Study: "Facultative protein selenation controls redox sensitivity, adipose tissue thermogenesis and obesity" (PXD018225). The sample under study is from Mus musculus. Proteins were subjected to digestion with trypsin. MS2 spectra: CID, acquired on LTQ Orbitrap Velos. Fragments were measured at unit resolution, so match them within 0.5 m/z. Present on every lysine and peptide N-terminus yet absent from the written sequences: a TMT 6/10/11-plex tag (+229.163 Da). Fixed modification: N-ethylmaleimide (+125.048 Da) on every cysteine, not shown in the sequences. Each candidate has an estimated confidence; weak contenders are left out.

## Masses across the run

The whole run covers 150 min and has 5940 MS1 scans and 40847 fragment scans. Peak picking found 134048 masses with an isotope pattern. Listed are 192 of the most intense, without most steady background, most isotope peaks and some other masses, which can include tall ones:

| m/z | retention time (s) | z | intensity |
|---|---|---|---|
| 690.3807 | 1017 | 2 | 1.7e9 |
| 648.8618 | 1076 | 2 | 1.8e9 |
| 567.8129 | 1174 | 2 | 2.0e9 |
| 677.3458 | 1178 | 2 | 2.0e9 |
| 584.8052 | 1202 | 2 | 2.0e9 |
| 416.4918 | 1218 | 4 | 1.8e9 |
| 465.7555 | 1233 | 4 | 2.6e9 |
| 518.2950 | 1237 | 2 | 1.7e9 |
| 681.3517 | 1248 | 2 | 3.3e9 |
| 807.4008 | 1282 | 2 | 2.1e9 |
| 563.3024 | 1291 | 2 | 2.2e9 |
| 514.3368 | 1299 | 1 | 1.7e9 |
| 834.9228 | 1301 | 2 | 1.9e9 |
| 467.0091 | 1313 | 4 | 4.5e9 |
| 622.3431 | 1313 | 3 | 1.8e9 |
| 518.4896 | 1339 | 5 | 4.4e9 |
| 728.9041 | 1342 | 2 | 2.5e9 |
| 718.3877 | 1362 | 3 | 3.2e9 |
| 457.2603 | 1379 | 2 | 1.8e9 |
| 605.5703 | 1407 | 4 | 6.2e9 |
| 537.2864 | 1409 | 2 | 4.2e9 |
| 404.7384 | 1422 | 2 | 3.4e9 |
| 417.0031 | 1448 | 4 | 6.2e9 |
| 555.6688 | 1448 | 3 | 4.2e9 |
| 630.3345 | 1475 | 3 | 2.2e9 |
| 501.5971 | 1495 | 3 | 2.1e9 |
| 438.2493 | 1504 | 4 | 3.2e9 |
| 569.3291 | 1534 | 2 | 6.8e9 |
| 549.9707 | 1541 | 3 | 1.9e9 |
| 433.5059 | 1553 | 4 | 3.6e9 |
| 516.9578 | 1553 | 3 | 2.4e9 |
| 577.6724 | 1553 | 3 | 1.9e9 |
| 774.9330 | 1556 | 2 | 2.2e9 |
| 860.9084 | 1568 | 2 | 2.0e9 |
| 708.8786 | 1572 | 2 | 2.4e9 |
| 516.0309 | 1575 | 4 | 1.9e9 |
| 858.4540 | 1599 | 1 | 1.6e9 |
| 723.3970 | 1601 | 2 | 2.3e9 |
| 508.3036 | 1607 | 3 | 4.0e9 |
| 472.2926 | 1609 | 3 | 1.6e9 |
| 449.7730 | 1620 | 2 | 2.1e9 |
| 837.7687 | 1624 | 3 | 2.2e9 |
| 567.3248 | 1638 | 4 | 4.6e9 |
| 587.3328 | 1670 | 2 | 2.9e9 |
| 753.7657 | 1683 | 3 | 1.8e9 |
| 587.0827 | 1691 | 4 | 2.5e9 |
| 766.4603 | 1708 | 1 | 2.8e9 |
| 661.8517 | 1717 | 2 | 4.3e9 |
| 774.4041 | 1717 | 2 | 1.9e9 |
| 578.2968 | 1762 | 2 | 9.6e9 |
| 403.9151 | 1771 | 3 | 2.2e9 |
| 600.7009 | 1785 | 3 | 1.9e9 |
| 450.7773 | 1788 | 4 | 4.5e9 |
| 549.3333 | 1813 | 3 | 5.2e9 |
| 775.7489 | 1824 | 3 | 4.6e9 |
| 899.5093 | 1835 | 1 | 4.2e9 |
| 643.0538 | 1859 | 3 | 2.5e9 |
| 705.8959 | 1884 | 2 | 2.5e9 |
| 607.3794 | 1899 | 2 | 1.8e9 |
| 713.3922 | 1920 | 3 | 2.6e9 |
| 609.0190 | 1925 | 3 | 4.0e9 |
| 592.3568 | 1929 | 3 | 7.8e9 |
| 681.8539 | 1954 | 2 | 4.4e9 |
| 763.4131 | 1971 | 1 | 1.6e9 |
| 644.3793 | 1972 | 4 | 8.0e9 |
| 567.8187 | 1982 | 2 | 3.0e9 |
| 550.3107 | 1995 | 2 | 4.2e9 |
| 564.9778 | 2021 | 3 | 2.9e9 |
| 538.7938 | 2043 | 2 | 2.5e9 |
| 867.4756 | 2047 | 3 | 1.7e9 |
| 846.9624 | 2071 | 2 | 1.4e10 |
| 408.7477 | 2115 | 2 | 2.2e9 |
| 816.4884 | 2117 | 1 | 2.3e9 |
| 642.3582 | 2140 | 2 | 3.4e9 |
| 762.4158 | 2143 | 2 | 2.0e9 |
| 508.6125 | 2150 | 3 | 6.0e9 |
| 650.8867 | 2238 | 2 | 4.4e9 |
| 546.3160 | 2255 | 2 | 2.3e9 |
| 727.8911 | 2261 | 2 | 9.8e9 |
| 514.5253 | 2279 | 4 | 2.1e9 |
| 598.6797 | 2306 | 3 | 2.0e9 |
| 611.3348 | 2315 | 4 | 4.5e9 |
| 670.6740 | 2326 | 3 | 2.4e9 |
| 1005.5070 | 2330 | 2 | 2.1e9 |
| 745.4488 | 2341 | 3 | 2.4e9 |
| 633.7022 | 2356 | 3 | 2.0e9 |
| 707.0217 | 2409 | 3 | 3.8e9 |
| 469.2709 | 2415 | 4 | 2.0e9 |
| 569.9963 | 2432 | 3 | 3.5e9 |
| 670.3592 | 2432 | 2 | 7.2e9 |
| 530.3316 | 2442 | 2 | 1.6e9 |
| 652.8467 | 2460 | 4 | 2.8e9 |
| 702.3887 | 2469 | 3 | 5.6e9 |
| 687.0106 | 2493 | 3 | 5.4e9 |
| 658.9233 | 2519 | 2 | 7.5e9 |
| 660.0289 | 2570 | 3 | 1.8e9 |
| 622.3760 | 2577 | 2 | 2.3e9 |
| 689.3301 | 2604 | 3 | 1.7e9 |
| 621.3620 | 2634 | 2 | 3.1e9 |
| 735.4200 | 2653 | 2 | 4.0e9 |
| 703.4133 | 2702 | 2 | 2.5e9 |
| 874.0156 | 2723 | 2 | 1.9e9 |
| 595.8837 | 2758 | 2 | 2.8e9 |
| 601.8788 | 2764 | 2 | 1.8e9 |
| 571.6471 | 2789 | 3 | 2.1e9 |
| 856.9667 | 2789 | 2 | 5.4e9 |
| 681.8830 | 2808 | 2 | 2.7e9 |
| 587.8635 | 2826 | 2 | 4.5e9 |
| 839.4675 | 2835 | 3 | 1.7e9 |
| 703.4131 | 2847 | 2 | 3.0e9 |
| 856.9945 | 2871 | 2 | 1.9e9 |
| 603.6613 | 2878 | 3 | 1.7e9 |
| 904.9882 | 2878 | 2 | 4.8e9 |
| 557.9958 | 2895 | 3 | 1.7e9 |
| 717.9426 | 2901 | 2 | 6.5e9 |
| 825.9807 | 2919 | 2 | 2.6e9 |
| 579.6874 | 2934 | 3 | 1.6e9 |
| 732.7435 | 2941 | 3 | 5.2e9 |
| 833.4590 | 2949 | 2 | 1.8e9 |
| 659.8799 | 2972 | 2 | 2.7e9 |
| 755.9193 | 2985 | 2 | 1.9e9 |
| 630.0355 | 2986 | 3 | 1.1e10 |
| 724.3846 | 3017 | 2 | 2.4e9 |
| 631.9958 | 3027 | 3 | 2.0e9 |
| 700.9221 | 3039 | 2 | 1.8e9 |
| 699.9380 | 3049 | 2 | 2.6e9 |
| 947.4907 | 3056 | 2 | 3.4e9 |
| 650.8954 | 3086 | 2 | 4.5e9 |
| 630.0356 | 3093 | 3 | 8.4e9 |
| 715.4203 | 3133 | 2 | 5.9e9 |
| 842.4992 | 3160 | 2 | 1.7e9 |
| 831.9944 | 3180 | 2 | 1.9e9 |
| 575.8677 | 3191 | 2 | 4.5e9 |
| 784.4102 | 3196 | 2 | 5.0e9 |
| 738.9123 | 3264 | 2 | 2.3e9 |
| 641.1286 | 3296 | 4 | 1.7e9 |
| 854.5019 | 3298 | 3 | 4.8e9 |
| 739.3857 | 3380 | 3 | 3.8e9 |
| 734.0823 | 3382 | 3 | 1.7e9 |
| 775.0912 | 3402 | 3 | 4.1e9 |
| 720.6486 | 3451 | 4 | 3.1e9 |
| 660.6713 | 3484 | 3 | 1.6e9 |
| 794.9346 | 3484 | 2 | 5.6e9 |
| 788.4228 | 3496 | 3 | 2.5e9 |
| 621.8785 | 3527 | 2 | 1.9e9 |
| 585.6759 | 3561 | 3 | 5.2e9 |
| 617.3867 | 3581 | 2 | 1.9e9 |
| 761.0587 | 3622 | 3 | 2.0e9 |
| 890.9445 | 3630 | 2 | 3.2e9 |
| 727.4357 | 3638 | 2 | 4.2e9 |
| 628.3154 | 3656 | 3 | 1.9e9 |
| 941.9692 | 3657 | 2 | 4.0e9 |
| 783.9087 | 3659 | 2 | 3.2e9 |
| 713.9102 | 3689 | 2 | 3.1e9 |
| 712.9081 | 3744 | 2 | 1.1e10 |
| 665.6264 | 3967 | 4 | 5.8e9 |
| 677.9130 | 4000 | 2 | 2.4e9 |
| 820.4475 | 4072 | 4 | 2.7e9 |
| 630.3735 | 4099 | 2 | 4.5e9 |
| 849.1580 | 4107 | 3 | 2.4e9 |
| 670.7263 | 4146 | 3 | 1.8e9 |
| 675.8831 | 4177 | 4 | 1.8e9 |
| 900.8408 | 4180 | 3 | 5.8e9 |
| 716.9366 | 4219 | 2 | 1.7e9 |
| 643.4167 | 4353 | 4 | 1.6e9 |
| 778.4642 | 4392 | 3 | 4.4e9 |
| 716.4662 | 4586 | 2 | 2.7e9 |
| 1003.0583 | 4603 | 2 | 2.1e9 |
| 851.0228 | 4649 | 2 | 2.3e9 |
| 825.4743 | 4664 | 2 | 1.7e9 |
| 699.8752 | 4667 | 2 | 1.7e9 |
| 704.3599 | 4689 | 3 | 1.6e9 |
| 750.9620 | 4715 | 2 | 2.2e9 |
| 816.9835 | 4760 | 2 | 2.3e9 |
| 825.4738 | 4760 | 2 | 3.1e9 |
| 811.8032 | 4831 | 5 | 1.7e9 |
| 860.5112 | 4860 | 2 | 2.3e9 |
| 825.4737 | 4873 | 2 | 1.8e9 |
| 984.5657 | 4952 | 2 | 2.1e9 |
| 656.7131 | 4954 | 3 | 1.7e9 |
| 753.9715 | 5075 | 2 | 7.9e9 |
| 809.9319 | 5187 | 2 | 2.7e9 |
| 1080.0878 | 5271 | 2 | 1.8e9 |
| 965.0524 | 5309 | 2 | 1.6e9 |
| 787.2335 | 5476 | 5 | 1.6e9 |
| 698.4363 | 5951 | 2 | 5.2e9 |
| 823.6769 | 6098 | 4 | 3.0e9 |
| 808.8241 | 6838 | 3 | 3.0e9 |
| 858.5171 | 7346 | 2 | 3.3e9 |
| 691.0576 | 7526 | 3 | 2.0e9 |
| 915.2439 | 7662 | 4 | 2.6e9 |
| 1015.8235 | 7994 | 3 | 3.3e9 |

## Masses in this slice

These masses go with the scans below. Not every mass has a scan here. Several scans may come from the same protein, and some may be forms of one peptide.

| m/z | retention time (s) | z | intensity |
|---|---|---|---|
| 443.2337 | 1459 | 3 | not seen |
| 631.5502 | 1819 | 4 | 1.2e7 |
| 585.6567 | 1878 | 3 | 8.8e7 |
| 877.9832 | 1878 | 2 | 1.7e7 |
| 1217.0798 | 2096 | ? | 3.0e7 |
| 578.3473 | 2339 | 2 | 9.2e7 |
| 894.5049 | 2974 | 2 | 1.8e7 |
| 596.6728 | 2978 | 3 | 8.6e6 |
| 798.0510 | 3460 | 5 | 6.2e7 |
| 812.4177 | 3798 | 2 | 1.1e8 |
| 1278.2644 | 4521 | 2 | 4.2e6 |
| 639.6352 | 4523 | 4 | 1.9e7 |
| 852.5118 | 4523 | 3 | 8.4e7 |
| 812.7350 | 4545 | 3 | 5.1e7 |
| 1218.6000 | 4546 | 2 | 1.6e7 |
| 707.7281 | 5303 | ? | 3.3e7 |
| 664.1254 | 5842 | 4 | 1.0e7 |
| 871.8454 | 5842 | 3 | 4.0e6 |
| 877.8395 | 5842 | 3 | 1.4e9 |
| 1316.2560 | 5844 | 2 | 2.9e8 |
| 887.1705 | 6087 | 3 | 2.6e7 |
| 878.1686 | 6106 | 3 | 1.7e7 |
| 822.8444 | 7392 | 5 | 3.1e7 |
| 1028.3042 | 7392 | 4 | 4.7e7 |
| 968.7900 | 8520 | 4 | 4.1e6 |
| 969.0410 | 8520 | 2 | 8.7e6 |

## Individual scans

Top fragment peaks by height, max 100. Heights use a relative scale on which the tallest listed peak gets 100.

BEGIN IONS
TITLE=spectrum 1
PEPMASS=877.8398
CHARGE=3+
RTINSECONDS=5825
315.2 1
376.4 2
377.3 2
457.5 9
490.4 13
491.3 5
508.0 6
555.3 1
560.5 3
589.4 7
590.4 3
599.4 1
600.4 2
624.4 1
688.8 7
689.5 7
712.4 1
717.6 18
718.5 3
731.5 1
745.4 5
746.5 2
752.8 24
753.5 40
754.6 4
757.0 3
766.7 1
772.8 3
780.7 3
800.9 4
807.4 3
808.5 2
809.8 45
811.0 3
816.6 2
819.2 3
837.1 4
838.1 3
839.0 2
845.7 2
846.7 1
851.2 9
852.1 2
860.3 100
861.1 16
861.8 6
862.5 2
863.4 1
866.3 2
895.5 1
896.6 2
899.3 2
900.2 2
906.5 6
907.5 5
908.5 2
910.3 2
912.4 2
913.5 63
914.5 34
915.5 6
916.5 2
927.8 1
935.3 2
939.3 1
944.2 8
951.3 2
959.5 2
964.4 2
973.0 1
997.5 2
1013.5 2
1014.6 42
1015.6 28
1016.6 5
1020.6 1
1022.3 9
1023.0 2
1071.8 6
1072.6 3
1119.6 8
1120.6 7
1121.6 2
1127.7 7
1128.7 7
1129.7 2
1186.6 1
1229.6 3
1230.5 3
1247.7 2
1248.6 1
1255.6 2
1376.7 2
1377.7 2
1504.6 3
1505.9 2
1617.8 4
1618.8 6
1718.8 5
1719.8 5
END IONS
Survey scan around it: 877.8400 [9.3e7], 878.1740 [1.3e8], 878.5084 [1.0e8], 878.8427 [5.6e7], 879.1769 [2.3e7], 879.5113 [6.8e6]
Labelled peaks: 457.5 y7 2+, 490.4 y2 or b2, 589.4 y3, 590.4 y3 iso1, 688.8 b11 2+, 717.6 b12 2+, 745.4 y5, 746.5 y5 iso1, 752.8 b13 2+, 757.0 y13 2+, 807.4 b5, 808.5 b5 iso1, 809.8 b14 2+, 816.6 y6, 851.2 b15-H2O 2+, 860.3 b15 2+, 906.5 b6, 907.5 b6 iso1, 913.5 y7, 914.5 y7 iso1, 944.2 b17 2+, 1014.6 y8, 1015.6 y8 iso1, 1022.3 b19 2+, 1127.7 y9, 1504.6 b13, 1617.8 b14, 1718.8 b15, 1719.8 b15 iso1
Assignment: FLPGYVGGVQEGAITPAGVVNK - confident

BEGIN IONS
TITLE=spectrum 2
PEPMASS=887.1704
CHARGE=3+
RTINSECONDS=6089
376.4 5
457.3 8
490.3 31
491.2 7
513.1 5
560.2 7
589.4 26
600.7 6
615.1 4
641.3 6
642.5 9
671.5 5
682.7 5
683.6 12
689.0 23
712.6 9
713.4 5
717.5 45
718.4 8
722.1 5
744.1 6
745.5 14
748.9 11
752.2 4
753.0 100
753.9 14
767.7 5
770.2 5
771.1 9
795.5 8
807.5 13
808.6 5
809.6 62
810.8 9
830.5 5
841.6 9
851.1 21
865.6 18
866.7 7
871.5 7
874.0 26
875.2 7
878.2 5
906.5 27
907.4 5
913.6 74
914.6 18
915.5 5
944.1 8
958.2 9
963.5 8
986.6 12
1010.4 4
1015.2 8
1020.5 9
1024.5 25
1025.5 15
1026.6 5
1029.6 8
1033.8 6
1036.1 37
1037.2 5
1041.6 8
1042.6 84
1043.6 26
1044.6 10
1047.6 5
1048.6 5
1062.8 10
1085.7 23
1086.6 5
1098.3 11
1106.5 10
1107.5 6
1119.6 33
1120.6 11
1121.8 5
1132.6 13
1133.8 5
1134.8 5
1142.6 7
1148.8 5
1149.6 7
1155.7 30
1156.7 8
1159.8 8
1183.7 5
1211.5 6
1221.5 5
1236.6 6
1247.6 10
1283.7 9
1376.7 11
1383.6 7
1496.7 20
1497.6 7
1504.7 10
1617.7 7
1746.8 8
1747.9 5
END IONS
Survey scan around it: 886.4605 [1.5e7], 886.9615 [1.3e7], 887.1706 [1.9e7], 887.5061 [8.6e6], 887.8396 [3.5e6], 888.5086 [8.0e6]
Against scan 1, this peptide measures about 27.99 Da heavier. Shared peaks include that scan's b13, b13 2+, b14, b14 2+, y3, y5, y7 and y7 2+. Moved by the same mass, divided by the ion's charge: that scan's b15 to 1746.8, b15 2+ to 874.0, b17 2+ to 958.2, b19 2+ to 1036.1, y8 to 1042.6.
Labelled peaks: 376.4 y1, 457.3 y7 2+, 490.3 y2 or b2, 589.4 y3, 642.5 y11 2+, 671.5 y4-NH3, 689.0 b11 2+, 717.5 b12 2+, 744.1 b13-H2O 2+, 745.5 y5, 753.0 b13 2+, 771.1 y13 2+, 807.5 b5, 808.6 b5 iso1, 809.6 b14 2+, 874.0 b15 2+, 906.5 b6, 907.4 b6 iso1, 913.6 y7, 914.6 y7 iso1, 958.2 b17 2+, 963.5 b7, 986.6 b18 2+, 1020.5 b8, 1024.5 y8-H2O, 1036.1 b19 2+, 1042.6 y8, 1043.6 y8 iso1, 1085.7 y20 2+ or b20 2+, 1119.6 b9, 1120.6 b9 iso1, 1155.7 y9, 1156.7 y9 iso1, 1247.6 b10, 1283.7 y11, 1376.7 b11, 1504.7 b13, 1617.7 b14, 1746.8 b15, 1747.9 b15 iso1
Assignment: FLPGYVGGVQEGAIT[Formyl]PAGVVNK - fairly confident

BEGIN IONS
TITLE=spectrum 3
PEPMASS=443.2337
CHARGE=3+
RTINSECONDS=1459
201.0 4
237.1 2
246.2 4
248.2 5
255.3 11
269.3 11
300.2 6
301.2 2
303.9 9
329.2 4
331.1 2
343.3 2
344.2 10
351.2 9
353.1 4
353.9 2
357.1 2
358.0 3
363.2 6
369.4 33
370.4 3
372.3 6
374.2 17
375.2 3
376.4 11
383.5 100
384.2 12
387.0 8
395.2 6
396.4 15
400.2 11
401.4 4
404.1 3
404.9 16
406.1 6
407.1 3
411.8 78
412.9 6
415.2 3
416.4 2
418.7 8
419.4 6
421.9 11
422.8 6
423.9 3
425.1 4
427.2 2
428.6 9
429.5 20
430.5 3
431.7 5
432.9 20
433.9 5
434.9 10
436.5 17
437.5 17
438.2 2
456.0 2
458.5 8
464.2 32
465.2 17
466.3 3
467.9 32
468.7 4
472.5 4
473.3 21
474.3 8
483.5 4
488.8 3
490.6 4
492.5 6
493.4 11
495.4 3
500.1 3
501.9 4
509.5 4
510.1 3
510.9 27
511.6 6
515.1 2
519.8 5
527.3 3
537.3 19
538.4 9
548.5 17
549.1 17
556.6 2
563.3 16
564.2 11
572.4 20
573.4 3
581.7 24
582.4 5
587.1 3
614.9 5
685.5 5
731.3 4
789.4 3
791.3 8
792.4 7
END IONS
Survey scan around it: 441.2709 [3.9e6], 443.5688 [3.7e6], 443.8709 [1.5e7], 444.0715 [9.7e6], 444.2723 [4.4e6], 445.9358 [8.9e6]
Labelled peaks: 269.3 b3 2+, 343.3 b1, 363.2 y3, 374.2 b4-H2O 2+, 383.5 b4 2+, 396.4 y6 2+, 400.2 b2, 401.4 b2 iso1, 432.9 b5 2+, 464.2 y4, 493.4 y8 2+, 537.3 b3, 538.4 b3 iso1, 549.1 b7 2+, 563.3 y5, 791.3 y6
Assignment: LGHCVTMGR - confident

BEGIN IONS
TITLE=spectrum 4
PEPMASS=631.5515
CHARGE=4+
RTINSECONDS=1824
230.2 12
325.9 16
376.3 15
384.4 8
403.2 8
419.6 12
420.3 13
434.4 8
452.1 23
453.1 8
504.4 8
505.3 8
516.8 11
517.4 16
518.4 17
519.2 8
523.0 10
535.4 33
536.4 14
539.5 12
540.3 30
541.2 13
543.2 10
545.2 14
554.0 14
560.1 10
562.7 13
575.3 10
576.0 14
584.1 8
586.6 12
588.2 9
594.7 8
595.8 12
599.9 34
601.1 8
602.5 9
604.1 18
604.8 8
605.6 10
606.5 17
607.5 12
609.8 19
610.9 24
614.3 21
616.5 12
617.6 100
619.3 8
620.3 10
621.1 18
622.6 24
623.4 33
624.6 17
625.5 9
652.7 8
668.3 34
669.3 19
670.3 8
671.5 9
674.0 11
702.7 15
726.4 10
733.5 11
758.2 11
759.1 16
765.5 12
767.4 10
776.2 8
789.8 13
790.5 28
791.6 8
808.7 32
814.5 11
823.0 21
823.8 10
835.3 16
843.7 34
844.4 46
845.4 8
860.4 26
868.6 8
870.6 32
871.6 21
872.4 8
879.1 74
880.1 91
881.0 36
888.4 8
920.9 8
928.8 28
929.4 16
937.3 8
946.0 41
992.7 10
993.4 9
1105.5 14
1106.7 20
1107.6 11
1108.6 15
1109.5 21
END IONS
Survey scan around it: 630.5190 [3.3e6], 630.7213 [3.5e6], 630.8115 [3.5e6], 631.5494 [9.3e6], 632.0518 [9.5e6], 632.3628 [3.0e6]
Labelled peaks: 384.4 y5 2+, 403.2 y2, 434.4 b2, 535.4 b3, 536.4 b3 iso1, 540.3 y3, 541.2 y3 iso1, 617.6 b9-H2O 2+, 668.3 y4, 669.3 y4 iso1, 765.5 b5, 767.4 y5, 823.0 y12 2+, 843.7 b12 2+, 879.1 b13 2+, 880.1 y13 2+, 928.8 b14 2+, 992.7 b15 2+, 1105.5 b8-NH3
Assignment: GFTVMNENERYDAVQHCR - confident

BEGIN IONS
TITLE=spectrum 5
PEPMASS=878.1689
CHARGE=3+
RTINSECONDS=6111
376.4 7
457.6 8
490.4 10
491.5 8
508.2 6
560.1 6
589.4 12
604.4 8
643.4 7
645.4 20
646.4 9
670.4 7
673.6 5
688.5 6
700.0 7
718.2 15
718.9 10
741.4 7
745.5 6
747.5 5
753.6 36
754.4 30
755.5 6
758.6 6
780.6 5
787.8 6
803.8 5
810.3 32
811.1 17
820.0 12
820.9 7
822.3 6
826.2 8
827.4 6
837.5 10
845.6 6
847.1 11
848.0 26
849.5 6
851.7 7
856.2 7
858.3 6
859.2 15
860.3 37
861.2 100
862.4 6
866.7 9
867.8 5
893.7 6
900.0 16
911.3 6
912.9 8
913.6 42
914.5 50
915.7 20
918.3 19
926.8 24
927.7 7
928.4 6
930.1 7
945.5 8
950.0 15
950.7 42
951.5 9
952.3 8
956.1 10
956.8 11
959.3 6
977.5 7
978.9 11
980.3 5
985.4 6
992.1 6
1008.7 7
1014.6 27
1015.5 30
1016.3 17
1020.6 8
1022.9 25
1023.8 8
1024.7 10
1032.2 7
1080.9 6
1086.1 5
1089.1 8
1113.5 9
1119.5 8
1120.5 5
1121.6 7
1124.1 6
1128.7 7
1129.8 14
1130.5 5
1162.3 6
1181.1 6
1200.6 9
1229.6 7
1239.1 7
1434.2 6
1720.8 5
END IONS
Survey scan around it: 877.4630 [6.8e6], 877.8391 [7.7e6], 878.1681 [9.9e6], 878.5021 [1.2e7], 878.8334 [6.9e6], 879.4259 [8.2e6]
Against scan 1, the neutral mass is about 0.99 Da heavier. Shared peaks include scan 1's b15 2+, y3, y5, y7 and y8.
Labelled peaks: 376.4 y1, 490.4 y2 or b2, 589.4 y3, 670.4 y4-H2O, 688.5 y4, 718.2 b12 2+, 745.5 y5, 753.6 b13 2+, 810.3 b14 2+, 860.3 b15 2+, 900.0 b16-H2O 2+, 913.6 y7, 945.5 b7-H2O, 1014.6 y8, 1020.6 b8, 1022.9 b19 2+, 1119.5 b9, 1120.5 b9 iso1, 1128.7 y21 2+
Assignment: FLPGYVGGVQ[Deamidated]EGAITPAGVVNK - leaning

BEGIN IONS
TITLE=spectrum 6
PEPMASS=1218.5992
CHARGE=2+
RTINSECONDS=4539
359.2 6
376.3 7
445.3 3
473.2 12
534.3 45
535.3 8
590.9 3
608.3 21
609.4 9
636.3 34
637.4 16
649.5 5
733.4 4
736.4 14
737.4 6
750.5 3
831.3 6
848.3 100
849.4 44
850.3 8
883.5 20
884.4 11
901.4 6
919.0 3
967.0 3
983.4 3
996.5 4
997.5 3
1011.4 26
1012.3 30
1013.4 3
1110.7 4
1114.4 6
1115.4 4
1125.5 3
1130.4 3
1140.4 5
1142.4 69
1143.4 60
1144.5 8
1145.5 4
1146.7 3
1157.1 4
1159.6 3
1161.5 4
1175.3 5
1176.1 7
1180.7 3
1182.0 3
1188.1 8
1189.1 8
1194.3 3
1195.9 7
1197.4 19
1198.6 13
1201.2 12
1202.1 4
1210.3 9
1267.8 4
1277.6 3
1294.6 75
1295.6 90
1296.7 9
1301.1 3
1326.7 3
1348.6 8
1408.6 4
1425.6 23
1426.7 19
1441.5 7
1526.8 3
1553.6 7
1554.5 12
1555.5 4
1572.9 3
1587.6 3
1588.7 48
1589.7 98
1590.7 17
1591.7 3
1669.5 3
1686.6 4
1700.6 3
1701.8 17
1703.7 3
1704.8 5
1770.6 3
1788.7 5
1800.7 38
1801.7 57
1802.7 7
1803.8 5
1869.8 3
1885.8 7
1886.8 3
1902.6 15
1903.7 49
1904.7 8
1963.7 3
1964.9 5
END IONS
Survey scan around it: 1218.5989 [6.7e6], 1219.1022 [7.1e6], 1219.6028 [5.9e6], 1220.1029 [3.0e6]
Labelled peaks: 376.3 y1, 445.3 a2, 473.2 b2, 534.3 y3, 535.3 y3 iso1, 608.3 a3, 636.3 b3, 637.4 b3 iso1, 733.4 b4, 736.4 y5, 737.4 y5 iso1, 831.3 b5-NH3, 848.3 b5, 849.4 b5 iso1, 883.5 y6, 884.4 y6 iso1, 983.4 a6, 996.5 y7, 997.5 y7 iso1, 1011.4 b6, 1110.7 y8, 1114.4 a7, 1125.5 b7-NH3, 1142.4 b7, 1143.4 b7 iso1, 1277.6 y10-NH3, 1294.6 y10, 1408.6 y11-NH3, 1425.6 y11, 1426.7 y11 iso1, 1553.6 b11, 1588.7 y12, 1703.7 y13, 1770.6 b13-NH3, 1800.7 y14, 1885.8 b14-NH3, 1886.8 b14-NH3 iso1
Assignment: ENYPDYMPSNIFSDSAK - confident

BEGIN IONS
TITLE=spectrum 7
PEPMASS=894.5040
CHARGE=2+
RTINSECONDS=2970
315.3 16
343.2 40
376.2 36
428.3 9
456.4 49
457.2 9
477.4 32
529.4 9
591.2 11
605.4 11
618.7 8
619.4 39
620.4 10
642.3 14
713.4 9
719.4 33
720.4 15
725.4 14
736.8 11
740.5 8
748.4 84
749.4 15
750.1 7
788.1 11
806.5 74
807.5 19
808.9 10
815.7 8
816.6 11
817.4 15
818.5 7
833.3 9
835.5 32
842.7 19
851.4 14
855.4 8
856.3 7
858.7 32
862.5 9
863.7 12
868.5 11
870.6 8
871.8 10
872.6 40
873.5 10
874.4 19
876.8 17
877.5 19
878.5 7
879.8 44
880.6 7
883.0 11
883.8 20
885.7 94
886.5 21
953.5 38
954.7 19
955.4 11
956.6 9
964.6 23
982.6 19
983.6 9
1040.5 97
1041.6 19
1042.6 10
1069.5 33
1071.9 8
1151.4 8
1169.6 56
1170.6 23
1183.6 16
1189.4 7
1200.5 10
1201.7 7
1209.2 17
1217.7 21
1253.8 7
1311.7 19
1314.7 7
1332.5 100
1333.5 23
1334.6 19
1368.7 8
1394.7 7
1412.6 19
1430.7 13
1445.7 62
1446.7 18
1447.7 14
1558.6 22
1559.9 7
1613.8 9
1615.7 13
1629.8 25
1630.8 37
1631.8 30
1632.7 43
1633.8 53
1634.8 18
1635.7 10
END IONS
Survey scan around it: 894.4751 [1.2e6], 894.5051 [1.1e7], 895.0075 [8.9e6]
Labelled peaks: 315.3 a1, 343.2 b1, 376.2 y1, 428.3 a2, 456.4 b2, 457.2 b2 iso1, 477.4 y2 or y6 2+, 605.4 y3, 619.4 b3, 620.4 b3 iso1, 719.4 y4, 720.4 y4 iso1, 748.4 b4, 749.4 b4 iso1, 806.5 y5, 807.5 y5 iso1, 817.4 b5-H2O, 835.5 b5, 885.7 p-H2O 2+, 953.5 y6, 954.7 y6 iso1, 964.6 b6-H2O, 982.6 b6, 983.6 b6 iso1, 1040.5 y7, 1041.6 y7 iso1, 1069.5 b7, 1151.4 y8-H2O, 1169.6 y8, 1170.6 y8 iso1, 1183.6 b8, 1311.7 b9, 1314.7 y9-H2O, 1332.5 y9, 1333.5 y9 iso1, 1394.7 b10-H2O, 1412.6 b10, 1445.7 y10, 1446.7 y10 iso1
Assignment: LLYESFSNQTK - confident

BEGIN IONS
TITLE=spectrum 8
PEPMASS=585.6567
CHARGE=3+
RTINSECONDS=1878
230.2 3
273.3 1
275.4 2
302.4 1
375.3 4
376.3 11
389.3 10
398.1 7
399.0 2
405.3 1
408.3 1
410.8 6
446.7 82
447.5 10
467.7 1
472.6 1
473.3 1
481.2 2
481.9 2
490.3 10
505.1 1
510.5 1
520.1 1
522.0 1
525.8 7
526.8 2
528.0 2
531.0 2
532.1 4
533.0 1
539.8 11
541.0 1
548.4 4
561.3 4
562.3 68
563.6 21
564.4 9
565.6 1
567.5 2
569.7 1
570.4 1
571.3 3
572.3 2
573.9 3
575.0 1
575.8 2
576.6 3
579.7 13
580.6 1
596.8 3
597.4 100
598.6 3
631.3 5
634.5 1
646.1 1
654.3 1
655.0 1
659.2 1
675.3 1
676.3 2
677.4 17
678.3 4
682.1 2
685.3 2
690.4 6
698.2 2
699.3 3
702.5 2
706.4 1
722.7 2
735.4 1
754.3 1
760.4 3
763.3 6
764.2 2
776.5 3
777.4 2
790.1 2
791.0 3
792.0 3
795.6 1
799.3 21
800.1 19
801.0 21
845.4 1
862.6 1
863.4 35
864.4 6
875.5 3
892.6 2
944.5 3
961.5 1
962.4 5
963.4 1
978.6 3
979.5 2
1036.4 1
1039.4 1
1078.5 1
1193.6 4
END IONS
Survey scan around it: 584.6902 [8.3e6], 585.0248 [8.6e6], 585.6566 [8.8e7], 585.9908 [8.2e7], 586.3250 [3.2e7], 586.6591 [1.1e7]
Labelled peaks: 376.3 y1, 389.3 b4 2+, 446.7 b5 2+, 539.8 b7 2+, 562.3 y2, 579.7 p-H2O 3+, 597.4 b8 2+, 631.3 b3-NH3, 677.4 y3, 678.3 y3 iso1, 690.4 b9 2+, 760.4 b4-NH3, 776.5 y4, 863.4 y5, 864.4 y5 iso1, 892.6 b5, 978.6 y6, 1193.6 b8
Assignment: YRVEDSVDWK - confident

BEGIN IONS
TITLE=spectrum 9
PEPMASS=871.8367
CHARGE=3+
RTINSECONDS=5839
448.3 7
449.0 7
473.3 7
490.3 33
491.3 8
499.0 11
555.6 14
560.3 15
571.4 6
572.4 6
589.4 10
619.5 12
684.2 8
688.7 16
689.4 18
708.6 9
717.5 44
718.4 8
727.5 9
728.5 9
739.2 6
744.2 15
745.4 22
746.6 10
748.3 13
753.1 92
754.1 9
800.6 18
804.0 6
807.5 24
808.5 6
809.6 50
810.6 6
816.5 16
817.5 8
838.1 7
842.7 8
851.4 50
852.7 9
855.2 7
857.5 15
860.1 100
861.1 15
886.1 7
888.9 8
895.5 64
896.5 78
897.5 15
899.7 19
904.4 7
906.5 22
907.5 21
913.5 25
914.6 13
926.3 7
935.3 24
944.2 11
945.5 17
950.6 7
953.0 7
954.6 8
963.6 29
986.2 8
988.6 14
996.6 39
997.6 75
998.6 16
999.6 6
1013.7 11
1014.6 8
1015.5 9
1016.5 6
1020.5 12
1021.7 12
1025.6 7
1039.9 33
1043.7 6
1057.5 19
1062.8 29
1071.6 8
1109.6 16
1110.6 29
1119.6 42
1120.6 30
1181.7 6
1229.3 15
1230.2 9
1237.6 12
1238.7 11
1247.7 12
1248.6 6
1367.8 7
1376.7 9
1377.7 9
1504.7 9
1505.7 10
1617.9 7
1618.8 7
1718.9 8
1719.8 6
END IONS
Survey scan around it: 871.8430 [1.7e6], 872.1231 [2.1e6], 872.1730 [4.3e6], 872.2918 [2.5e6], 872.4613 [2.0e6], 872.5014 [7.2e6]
Relative to scan 1, this peptide measures about 18.01 Da lighter. Shared peaks include scan 1's b13, b13 2+, b14, b14 2+, y3, y5, y6 and y7. Shifted by that mass, divided by the ion's charge: that scan's b15 2+ to 851.4, b17 2+ to 935.3, y8 to 996.6, y9 to 1109.6, y13 2+ to 748.3.
Labelled peaks: 490.3 y2 or b2, 499.0 y8 2+, 571.4 y3-H2O, 572.4 y3-NH3, 589.4 y3, 619.5 y11 2+, 684.2 y12 2+, 688.7 b11 2+, 717.5 b12 2+, 727.5 y5-H2O, 745.4 y5, 748.3 y13 2+, 753.1 b13 2+, 800.6 b14-H2O 2+, 807.5 b5, 808.5 b5 iso1, 809.6 b14 2+, 816.5 y6, 817.5 y6 iso1, 851.4 b15 2+, 895.5 y7-H2O, 896.5 y7-NH3, 897.5 y7-NH3 iso1, 899.7 b16 2+, 906.5 b6, 913.5 y7, 914.6 y7 iso1, 935.3 b17 2+, 945.5 b7-H2O, 954.6 b18-H2O 2+, 963.6 b18 2+ or b7, 996.6 y8, 1020.5 b8, 1062.8 y20 2+ or b20 2+, 1109.6 y9, 1237.6 y11, 1238.7 y11 iso1, 1247.7 b10, 1248.6 b10 iso1, 1376.7 b11, 1504.7 b13, 1505.7 b13 iso1, 1617.9 b14, 1618.8 b14 iso1
Assignment: FLPGYVGGVQEGAIT[Dehydrated]PAGVVNK - leaning

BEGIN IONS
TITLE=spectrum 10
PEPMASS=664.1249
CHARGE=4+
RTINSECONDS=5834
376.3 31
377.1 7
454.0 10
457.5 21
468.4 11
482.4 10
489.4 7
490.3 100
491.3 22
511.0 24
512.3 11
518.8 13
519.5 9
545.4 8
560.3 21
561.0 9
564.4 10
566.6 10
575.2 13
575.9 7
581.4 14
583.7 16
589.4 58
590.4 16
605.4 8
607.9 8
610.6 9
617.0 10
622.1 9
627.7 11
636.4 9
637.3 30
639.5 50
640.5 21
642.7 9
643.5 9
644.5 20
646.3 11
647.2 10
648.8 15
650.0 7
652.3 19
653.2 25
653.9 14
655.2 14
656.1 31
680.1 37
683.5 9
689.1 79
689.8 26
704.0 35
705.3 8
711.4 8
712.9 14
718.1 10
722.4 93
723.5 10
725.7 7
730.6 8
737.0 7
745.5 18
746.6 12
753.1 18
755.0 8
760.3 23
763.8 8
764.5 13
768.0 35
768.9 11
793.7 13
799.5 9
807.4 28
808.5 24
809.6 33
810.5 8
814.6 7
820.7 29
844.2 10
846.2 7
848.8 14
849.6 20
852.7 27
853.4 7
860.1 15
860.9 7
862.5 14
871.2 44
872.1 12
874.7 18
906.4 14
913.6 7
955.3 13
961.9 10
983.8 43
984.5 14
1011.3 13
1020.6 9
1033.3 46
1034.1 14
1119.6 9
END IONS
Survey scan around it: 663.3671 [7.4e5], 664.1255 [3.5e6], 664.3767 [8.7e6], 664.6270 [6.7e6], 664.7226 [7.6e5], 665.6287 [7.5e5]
Labelled peaks: none
Assignment: none found

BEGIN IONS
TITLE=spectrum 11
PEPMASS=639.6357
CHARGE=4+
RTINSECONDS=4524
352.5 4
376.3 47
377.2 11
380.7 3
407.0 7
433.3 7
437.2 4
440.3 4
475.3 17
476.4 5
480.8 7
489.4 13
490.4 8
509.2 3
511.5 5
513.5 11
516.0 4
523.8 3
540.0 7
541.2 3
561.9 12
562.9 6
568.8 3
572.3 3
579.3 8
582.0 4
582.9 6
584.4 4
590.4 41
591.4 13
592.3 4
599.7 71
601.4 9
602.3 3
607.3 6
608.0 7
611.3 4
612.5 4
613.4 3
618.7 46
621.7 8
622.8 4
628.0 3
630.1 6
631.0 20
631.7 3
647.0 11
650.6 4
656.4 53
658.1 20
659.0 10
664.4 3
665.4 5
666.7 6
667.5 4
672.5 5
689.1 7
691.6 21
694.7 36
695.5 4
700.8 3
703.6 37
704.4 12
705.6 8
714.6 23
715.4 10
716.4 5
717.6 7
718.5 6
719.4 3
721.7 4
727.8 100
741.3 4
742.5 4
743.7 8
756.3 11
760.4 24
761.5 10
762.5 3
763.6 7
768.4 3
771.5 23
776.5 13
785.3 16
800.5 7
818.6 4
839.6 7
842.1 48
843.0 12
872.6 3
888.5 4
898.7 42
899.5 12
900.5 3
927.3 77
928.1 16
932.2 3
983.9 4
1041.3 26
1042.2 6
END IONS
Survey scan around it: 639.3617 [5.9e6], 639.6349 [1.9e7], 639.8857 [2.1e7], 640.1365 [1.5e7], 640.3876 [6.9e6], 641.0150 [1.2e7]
Labelled peaks: 376.3 y1, 377.2 y1 iso1, 475.3 y2, 476.4 y2 iso1, 513.5 b7 2+, 561.9 b8 2+, 590.4 y3, 591.4 y3 iso1, 647.0 b10 2+, 703.6 b11 2+ or y4, 760.4 y5, 761.5 y5 iso1, 785.3 b12 2+, 842.1 b13 2+, 898.7 b14 2+, 927.3 b15 2+, 1041.3 b17 2+
Assignment: VIQQGNRPGLIYNIGIDVK - confident

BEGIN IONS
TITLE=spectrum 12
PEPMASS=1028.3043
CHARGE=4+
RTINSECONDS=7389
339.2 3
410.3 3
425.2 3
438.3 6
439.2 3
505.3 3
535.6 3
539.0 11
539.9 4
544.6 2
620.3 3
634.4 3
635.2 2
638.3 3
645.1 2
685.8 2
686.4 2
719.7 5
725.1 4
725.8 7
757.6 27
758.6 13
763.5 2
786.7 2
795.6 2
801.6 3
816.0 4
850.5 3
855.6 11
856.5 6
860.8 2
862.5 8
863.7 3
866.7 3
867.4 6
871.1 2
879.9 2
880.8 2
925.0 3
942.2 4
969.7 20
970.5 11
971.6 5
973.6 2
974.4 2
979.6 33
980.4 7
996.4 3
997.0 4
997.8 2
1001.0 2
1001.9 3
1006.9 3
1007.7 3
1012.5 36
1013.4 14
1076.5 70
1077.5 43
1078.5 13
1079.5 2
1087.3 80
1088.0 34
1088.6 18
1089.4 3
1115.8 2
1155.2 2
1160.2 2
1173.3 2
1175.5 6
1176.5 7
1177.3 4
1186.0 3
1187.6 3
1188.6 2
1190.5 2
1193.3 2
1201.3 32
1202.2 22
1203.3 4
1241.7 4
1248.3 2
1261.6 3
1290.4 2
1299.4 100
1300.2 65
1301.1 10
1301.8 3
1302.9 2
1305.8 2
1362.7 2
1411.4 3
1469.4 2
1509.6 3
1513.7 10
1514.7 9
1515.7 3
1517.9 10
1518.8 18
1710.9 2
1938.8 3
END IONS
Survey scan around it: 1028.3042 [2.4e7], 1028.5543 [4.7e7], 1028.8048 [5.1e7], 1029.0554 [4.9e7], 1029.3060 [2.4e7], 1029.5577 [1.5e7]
Labelled peaks: 505.3 y2, 539.0 y7 2+, 620.3 y3, 757.6 y11 2+, 850.5 y5, 855.6 y13 2+, 969.7 y15 2+, 979.6 y6, 980.4 y6 iso1, 1076.5 y7, 1077.5 y7 iso1, 1087.3 b16 2+, 1088.6 b8, 1175.5 y8, 1187.6 b9, 1188.6 b9 iso1, 1201.3 b18 2+, 1299.4 b20 2+, 1513.7 y11, 1514.7 y11 iso1, 1517.9 b24 2+
Assignment: AASAFFTYVSLNQEGKPMPVPQLVPETEDEK - confident

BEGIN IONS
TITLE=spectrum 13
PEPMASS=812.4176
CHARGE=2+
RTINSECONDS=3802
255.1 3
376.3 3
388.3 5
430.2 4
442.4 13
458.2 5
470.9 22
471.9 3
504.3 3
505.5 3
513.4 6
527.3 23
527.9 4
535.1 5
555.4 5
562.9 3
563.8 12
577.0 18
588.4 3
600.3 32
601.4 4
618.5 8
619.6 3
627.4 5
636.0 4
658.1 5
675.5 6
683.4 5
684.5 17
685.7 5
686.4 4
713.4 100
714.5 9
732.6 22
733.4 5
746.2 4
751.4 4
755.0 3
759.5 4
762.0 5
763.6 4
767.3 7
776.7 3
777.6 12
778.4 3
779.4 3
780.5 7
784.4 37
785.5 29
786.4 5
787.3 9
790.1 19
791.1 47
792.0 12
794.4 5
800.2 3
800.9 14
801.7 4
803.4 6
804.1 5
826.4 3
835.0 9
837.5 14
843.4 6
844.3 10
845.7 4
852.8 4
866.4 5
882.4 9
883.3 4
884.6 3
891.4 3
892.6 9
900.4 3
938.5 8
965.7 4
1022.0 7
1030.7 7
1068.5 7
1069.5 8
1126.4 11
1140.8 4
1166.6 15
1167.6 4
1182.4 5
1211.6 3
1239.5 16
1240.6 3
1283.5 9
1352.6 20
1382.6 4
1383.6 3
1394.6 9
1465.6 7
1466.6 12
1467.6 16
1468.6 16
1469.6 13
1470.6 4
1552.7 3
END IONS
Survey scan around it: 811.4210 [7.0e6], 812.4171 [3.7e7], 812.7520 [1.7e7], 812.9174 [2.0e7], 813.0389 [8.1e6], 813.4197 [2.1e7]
Labelled peaks: 255.1 y2-NH3, 430.2 a1, 458.2 b1, 555.4 y5, 658.1 a2, 683.4 y6, 780.5 y7, 787.3 b3, 803.4 p-H2O 2+, 826.4 b4-H2O, 837.5 y8, 844.3 b4, 938.5 y9, 1069.5 b6, 1126.4 b7, 1166.6 y10, 1167.6 y10 iso1, 1211.6 a8, 1239.5 b8, 1240.6 b8 iso1, 1352.6 b9
Assignment: CCTGPQGLLPR - fairly confident

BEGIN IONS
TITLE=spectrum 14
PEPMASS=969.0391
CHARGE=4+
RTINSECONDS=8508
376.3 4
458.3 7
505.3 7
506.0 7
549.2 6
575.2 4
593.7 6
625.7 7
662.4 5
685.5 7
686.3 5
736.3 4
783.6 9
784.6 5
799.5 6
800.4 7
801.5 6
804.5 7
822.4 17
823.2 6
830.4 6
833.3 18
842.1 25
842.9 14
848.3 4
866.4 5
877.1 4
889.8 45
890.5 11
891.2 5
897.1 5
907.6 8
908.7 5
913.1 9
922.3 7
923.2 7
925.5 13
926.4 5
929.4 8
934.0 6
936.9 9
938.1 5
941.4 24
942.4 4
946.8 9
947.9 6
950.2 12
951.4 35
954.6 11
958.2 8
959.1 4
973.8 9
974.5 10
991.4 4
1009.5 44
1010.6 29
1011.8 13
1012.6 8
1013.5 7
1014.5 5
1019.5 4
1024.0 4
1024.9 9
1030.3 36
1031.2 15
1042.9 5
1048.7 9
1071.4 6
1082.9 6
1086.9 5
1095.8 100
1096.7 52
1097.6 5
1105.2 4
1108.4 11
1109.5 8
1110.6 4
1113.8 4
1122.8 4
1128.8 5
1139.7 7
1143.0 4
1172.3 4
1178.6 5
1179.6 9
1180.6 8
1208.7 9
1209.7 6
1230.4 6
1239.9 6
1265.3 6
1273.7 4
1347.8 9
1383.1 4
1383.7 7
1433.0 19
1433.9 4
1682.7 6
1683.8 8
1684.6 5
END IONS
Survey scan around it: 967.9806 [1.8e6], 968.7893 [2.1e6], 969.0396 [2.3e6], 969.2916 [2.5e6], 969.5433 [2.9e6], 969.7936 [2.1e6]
Labelled peaks: 458.3 b2, 549.2 y4, 662.4 y5, 783.6 b11 2+, 799.5 y6, 800.4 b6, 833.3 b12 2+, 842.1 y15 2+, 889.8 b13 2+, 907.6 y16 2+, 954.6 y24 3+, 973.8 b15 2+, 1009.5 y8, 1010.6 y8 iso1, 1024.9 y26 3+, 1030.3 b16 2+, 1095.8 b17 2+, 1108.4 y9, 1109.5 y9 iso1, 1179.6 y10, 1180.6 y10 iso1, 1273.7 b21 2+, 1682.7 y15
Assignment: LDSPSAPDKPVVLPAIMPGDSFAVPLHLTSWR isolated at M+1 - confident

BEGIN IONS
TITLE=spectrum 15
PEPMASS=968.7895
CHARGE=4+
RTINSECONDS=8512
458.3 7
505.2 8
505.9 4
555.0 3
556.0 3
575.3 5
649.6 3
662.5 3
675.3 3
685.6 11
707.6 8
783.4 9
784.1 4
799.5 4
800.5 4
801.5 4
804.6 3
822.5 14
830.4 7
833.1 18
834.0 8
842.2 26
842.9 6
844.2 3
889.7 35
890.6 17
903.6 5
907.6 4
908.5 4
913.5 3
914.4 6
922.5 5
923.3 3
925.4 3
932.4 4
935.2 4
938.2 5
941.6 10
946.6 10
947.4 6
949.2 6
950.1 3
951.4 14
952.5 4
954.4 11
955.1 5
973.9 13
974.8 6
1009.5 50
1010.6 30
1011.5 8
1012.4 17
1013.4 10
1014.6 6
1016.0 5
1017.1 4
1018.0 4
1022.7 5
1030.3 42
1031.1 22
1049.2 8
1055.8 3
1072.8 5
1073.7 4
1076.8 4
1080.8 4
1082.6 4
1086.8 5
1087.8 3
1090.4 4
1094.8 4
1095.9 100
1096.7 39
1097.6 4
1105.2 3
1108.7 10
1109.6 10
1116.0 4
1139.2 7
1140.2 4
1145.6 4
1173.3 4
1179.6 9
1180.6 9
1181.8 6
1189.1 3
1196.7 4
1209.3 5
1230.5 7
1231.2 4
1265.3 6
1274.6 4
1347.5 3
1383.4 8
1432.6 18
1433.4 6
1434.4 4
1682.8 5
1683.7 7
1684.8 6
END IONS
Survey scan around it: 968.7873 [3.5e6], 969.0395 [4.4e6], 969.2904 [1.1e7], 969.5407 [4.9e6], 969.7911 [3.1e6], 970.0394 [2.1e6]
Labelled peaks: 458.3 b2, 505.2 y8 2+, 685.6 b9 2+, 783.4 b11 2+ or b6-NH3, 799.5 y6, 833.1 b12 2+, 842.2 y15 2+, 889.7 b13 2+, 907.6 y16 2+, 954.4 y24 3+, 973.9 b15 2+, 1009.5 y8, 1010.6 y8 iso1, 1012.4 b8, 1013.4 b8 iso1, 1030.3 b16 2+, 1095.9 b17 2+, 1108.7 y9, 1179.6 y10, 1432.6 b24 2+, 1682.8 y15
Assignment: LDSPSAPDKPVVLPAIMPGDSFAVPLHLTSWR - confident

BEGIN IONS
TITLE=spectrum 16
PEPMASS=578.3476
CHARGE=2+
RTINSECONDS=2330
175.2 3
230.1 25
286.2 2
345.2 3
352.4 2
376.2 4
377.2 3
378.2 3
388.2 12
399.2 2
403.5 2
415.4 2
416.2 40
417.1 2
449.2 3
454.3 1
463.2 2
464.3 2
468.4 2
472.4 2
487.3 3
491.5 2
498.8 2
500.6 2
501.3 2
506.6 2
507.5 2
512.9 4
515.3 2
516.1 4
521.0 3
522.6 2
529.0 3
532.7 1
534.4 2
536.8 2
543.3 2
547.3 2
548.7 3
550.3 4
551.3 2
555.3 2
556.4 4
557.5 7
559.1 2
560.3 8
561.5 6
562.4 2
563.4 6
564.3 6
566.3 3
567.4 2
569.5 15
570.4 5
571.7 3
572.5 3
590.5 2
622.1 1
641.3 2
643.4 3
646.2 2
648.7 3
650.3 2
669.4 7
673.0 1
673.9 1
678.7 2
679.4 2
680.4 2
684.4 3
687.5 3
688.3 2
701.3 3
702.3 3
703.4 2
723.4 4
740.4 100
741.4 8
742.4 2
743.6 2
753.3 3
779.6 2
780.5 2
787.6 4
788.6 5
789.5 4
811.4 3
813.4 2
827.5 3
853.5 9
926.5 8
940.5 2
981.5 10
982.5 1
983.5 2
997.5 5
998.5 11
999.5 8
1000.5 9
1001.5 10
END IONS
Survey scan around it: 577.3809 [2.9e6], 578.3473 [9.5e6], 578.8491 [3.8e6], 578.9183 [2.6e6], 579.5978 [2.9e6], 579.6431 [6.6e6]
Labelled peaks: 175.2 y1, 388.2 a1, 416.2 y3 or b1, 487.3 y4, 569.5 p-H2O 2+, 643.4 y6, 669.4 b4, 740.4 y7, 741.4 y7 iso1, 853.5 b6, 981.5 b7, 982.5 b7 iso1
Assignment: WPGVALQR - confident

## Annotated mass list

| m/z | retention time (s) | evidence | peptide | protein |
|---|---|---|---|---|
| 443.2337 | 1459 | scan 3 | LGHCVTMGR | Acot7 |
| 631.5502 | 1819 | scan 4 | GFTVMNENERYDAVQHCR | Pcyt1a |
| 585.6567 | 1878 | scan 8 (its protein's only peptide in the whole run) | YRVEDSVDWK | Crlf1 (rests on one peptide) |
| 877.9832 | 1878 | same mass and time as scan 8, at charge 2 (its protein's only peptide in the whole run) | YRVEDSVDWK | Crlf1 (rests on one peptide) |
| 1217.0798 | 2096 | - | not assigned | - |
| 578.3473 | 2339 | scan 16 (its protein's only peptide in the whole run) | WPGVALQR | Lgals12 (rests on one peptide) |
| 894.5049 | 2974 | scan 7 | LLYESFSNQTK | Vps13d |
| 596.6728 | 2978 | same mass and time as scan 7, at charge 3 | LLYESFSNQTK | Vps13d |
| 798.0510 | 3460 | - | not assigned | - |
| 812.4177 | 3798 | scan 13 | CCTGPQGLLPR | Vps13d |
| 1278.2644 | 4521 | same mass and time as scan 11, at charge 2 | VIQQGNRPGLIYNIGIDVK | Vps13d |
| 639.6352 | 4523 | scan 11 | VIQQGNRPGLIYNIGIDVK | Vps13d |
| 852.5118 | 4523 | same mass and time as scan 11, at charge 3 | VIQQGNRPGLIYNIGIDVK | Vps13d |
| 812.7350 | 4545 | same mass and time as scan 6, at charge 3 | ENYPDYMPSNIFSDSAK | Vps13d |
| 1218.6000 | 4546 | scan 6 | ENYPDYMPSNIFSDSAK | Vps13d |
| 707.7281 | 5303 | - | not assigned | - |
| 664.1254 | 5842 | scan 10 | not assigned | - |
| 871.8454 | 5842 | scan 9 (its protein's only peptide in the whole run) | FLPGYVGGVQEGAIT[Dehydrated]PAGVVNK (uncertain) | Dhcr7, if the peptide is right (rests on one peptide) |
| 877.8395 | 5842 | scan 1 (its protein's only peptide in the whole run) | FLPGYVGGVQEGAITPAGVVNK | Dhcr7 (rests on one peptide) |
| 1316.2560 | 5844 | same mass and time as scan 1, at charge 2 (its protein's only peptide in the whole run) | FLPGYVGGVQEGAITPAGVVNK | Dhcr7 (rests on one peptide) |
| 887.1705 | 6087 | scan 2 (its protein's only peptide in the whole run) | FLPGYVGGVQEGAIT[Formyl]PAGVVNK | Dhcr7 (rests on one peptide) |
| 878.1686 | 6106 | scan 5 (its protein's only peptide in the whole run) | FLPGYVGGVQ[Deamidated]EGAITPAGVVNK (uncertain) | Dhcr7, if the peptide is right (rests on one peptide) |
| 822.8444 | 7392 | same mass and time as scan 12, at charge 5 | AASAFFTYVSLNQEGKPMPVPQLVPETEDEK | Acot7 |
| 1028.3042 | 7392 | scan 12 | AASAFFTYVSLNQEGKPMPVPQLVPETEDEK | Acot7 |
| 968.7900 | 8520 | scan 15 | LDSPSAPDKPVVLPAIMPGDSFAVPLHLTSWR | Vps13d |
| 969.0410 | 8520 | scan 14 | LDSPSAPDKPVVLPAIMPGDSFAVPLHLTSWR isolated at M+1 | Vps13d |

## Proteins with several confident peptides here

- Scans 3 and 12: 2 peptides of Cytosolic acyl coenzyme A thioester hydrolase (Acot7, Q91V12). These scans cover residues 51-59 and 326-356 of its 381 residues.
- Scans 6, 7, 11, 13, 14 and 15: 5 peptides of Vacuolar protein sorting 13D (Vps13d, B1ART2). These scans cover residues 2321-2331, 3067-3098, 3153-3169, 3368-3386 and 4234-4244 of its 4390 residues.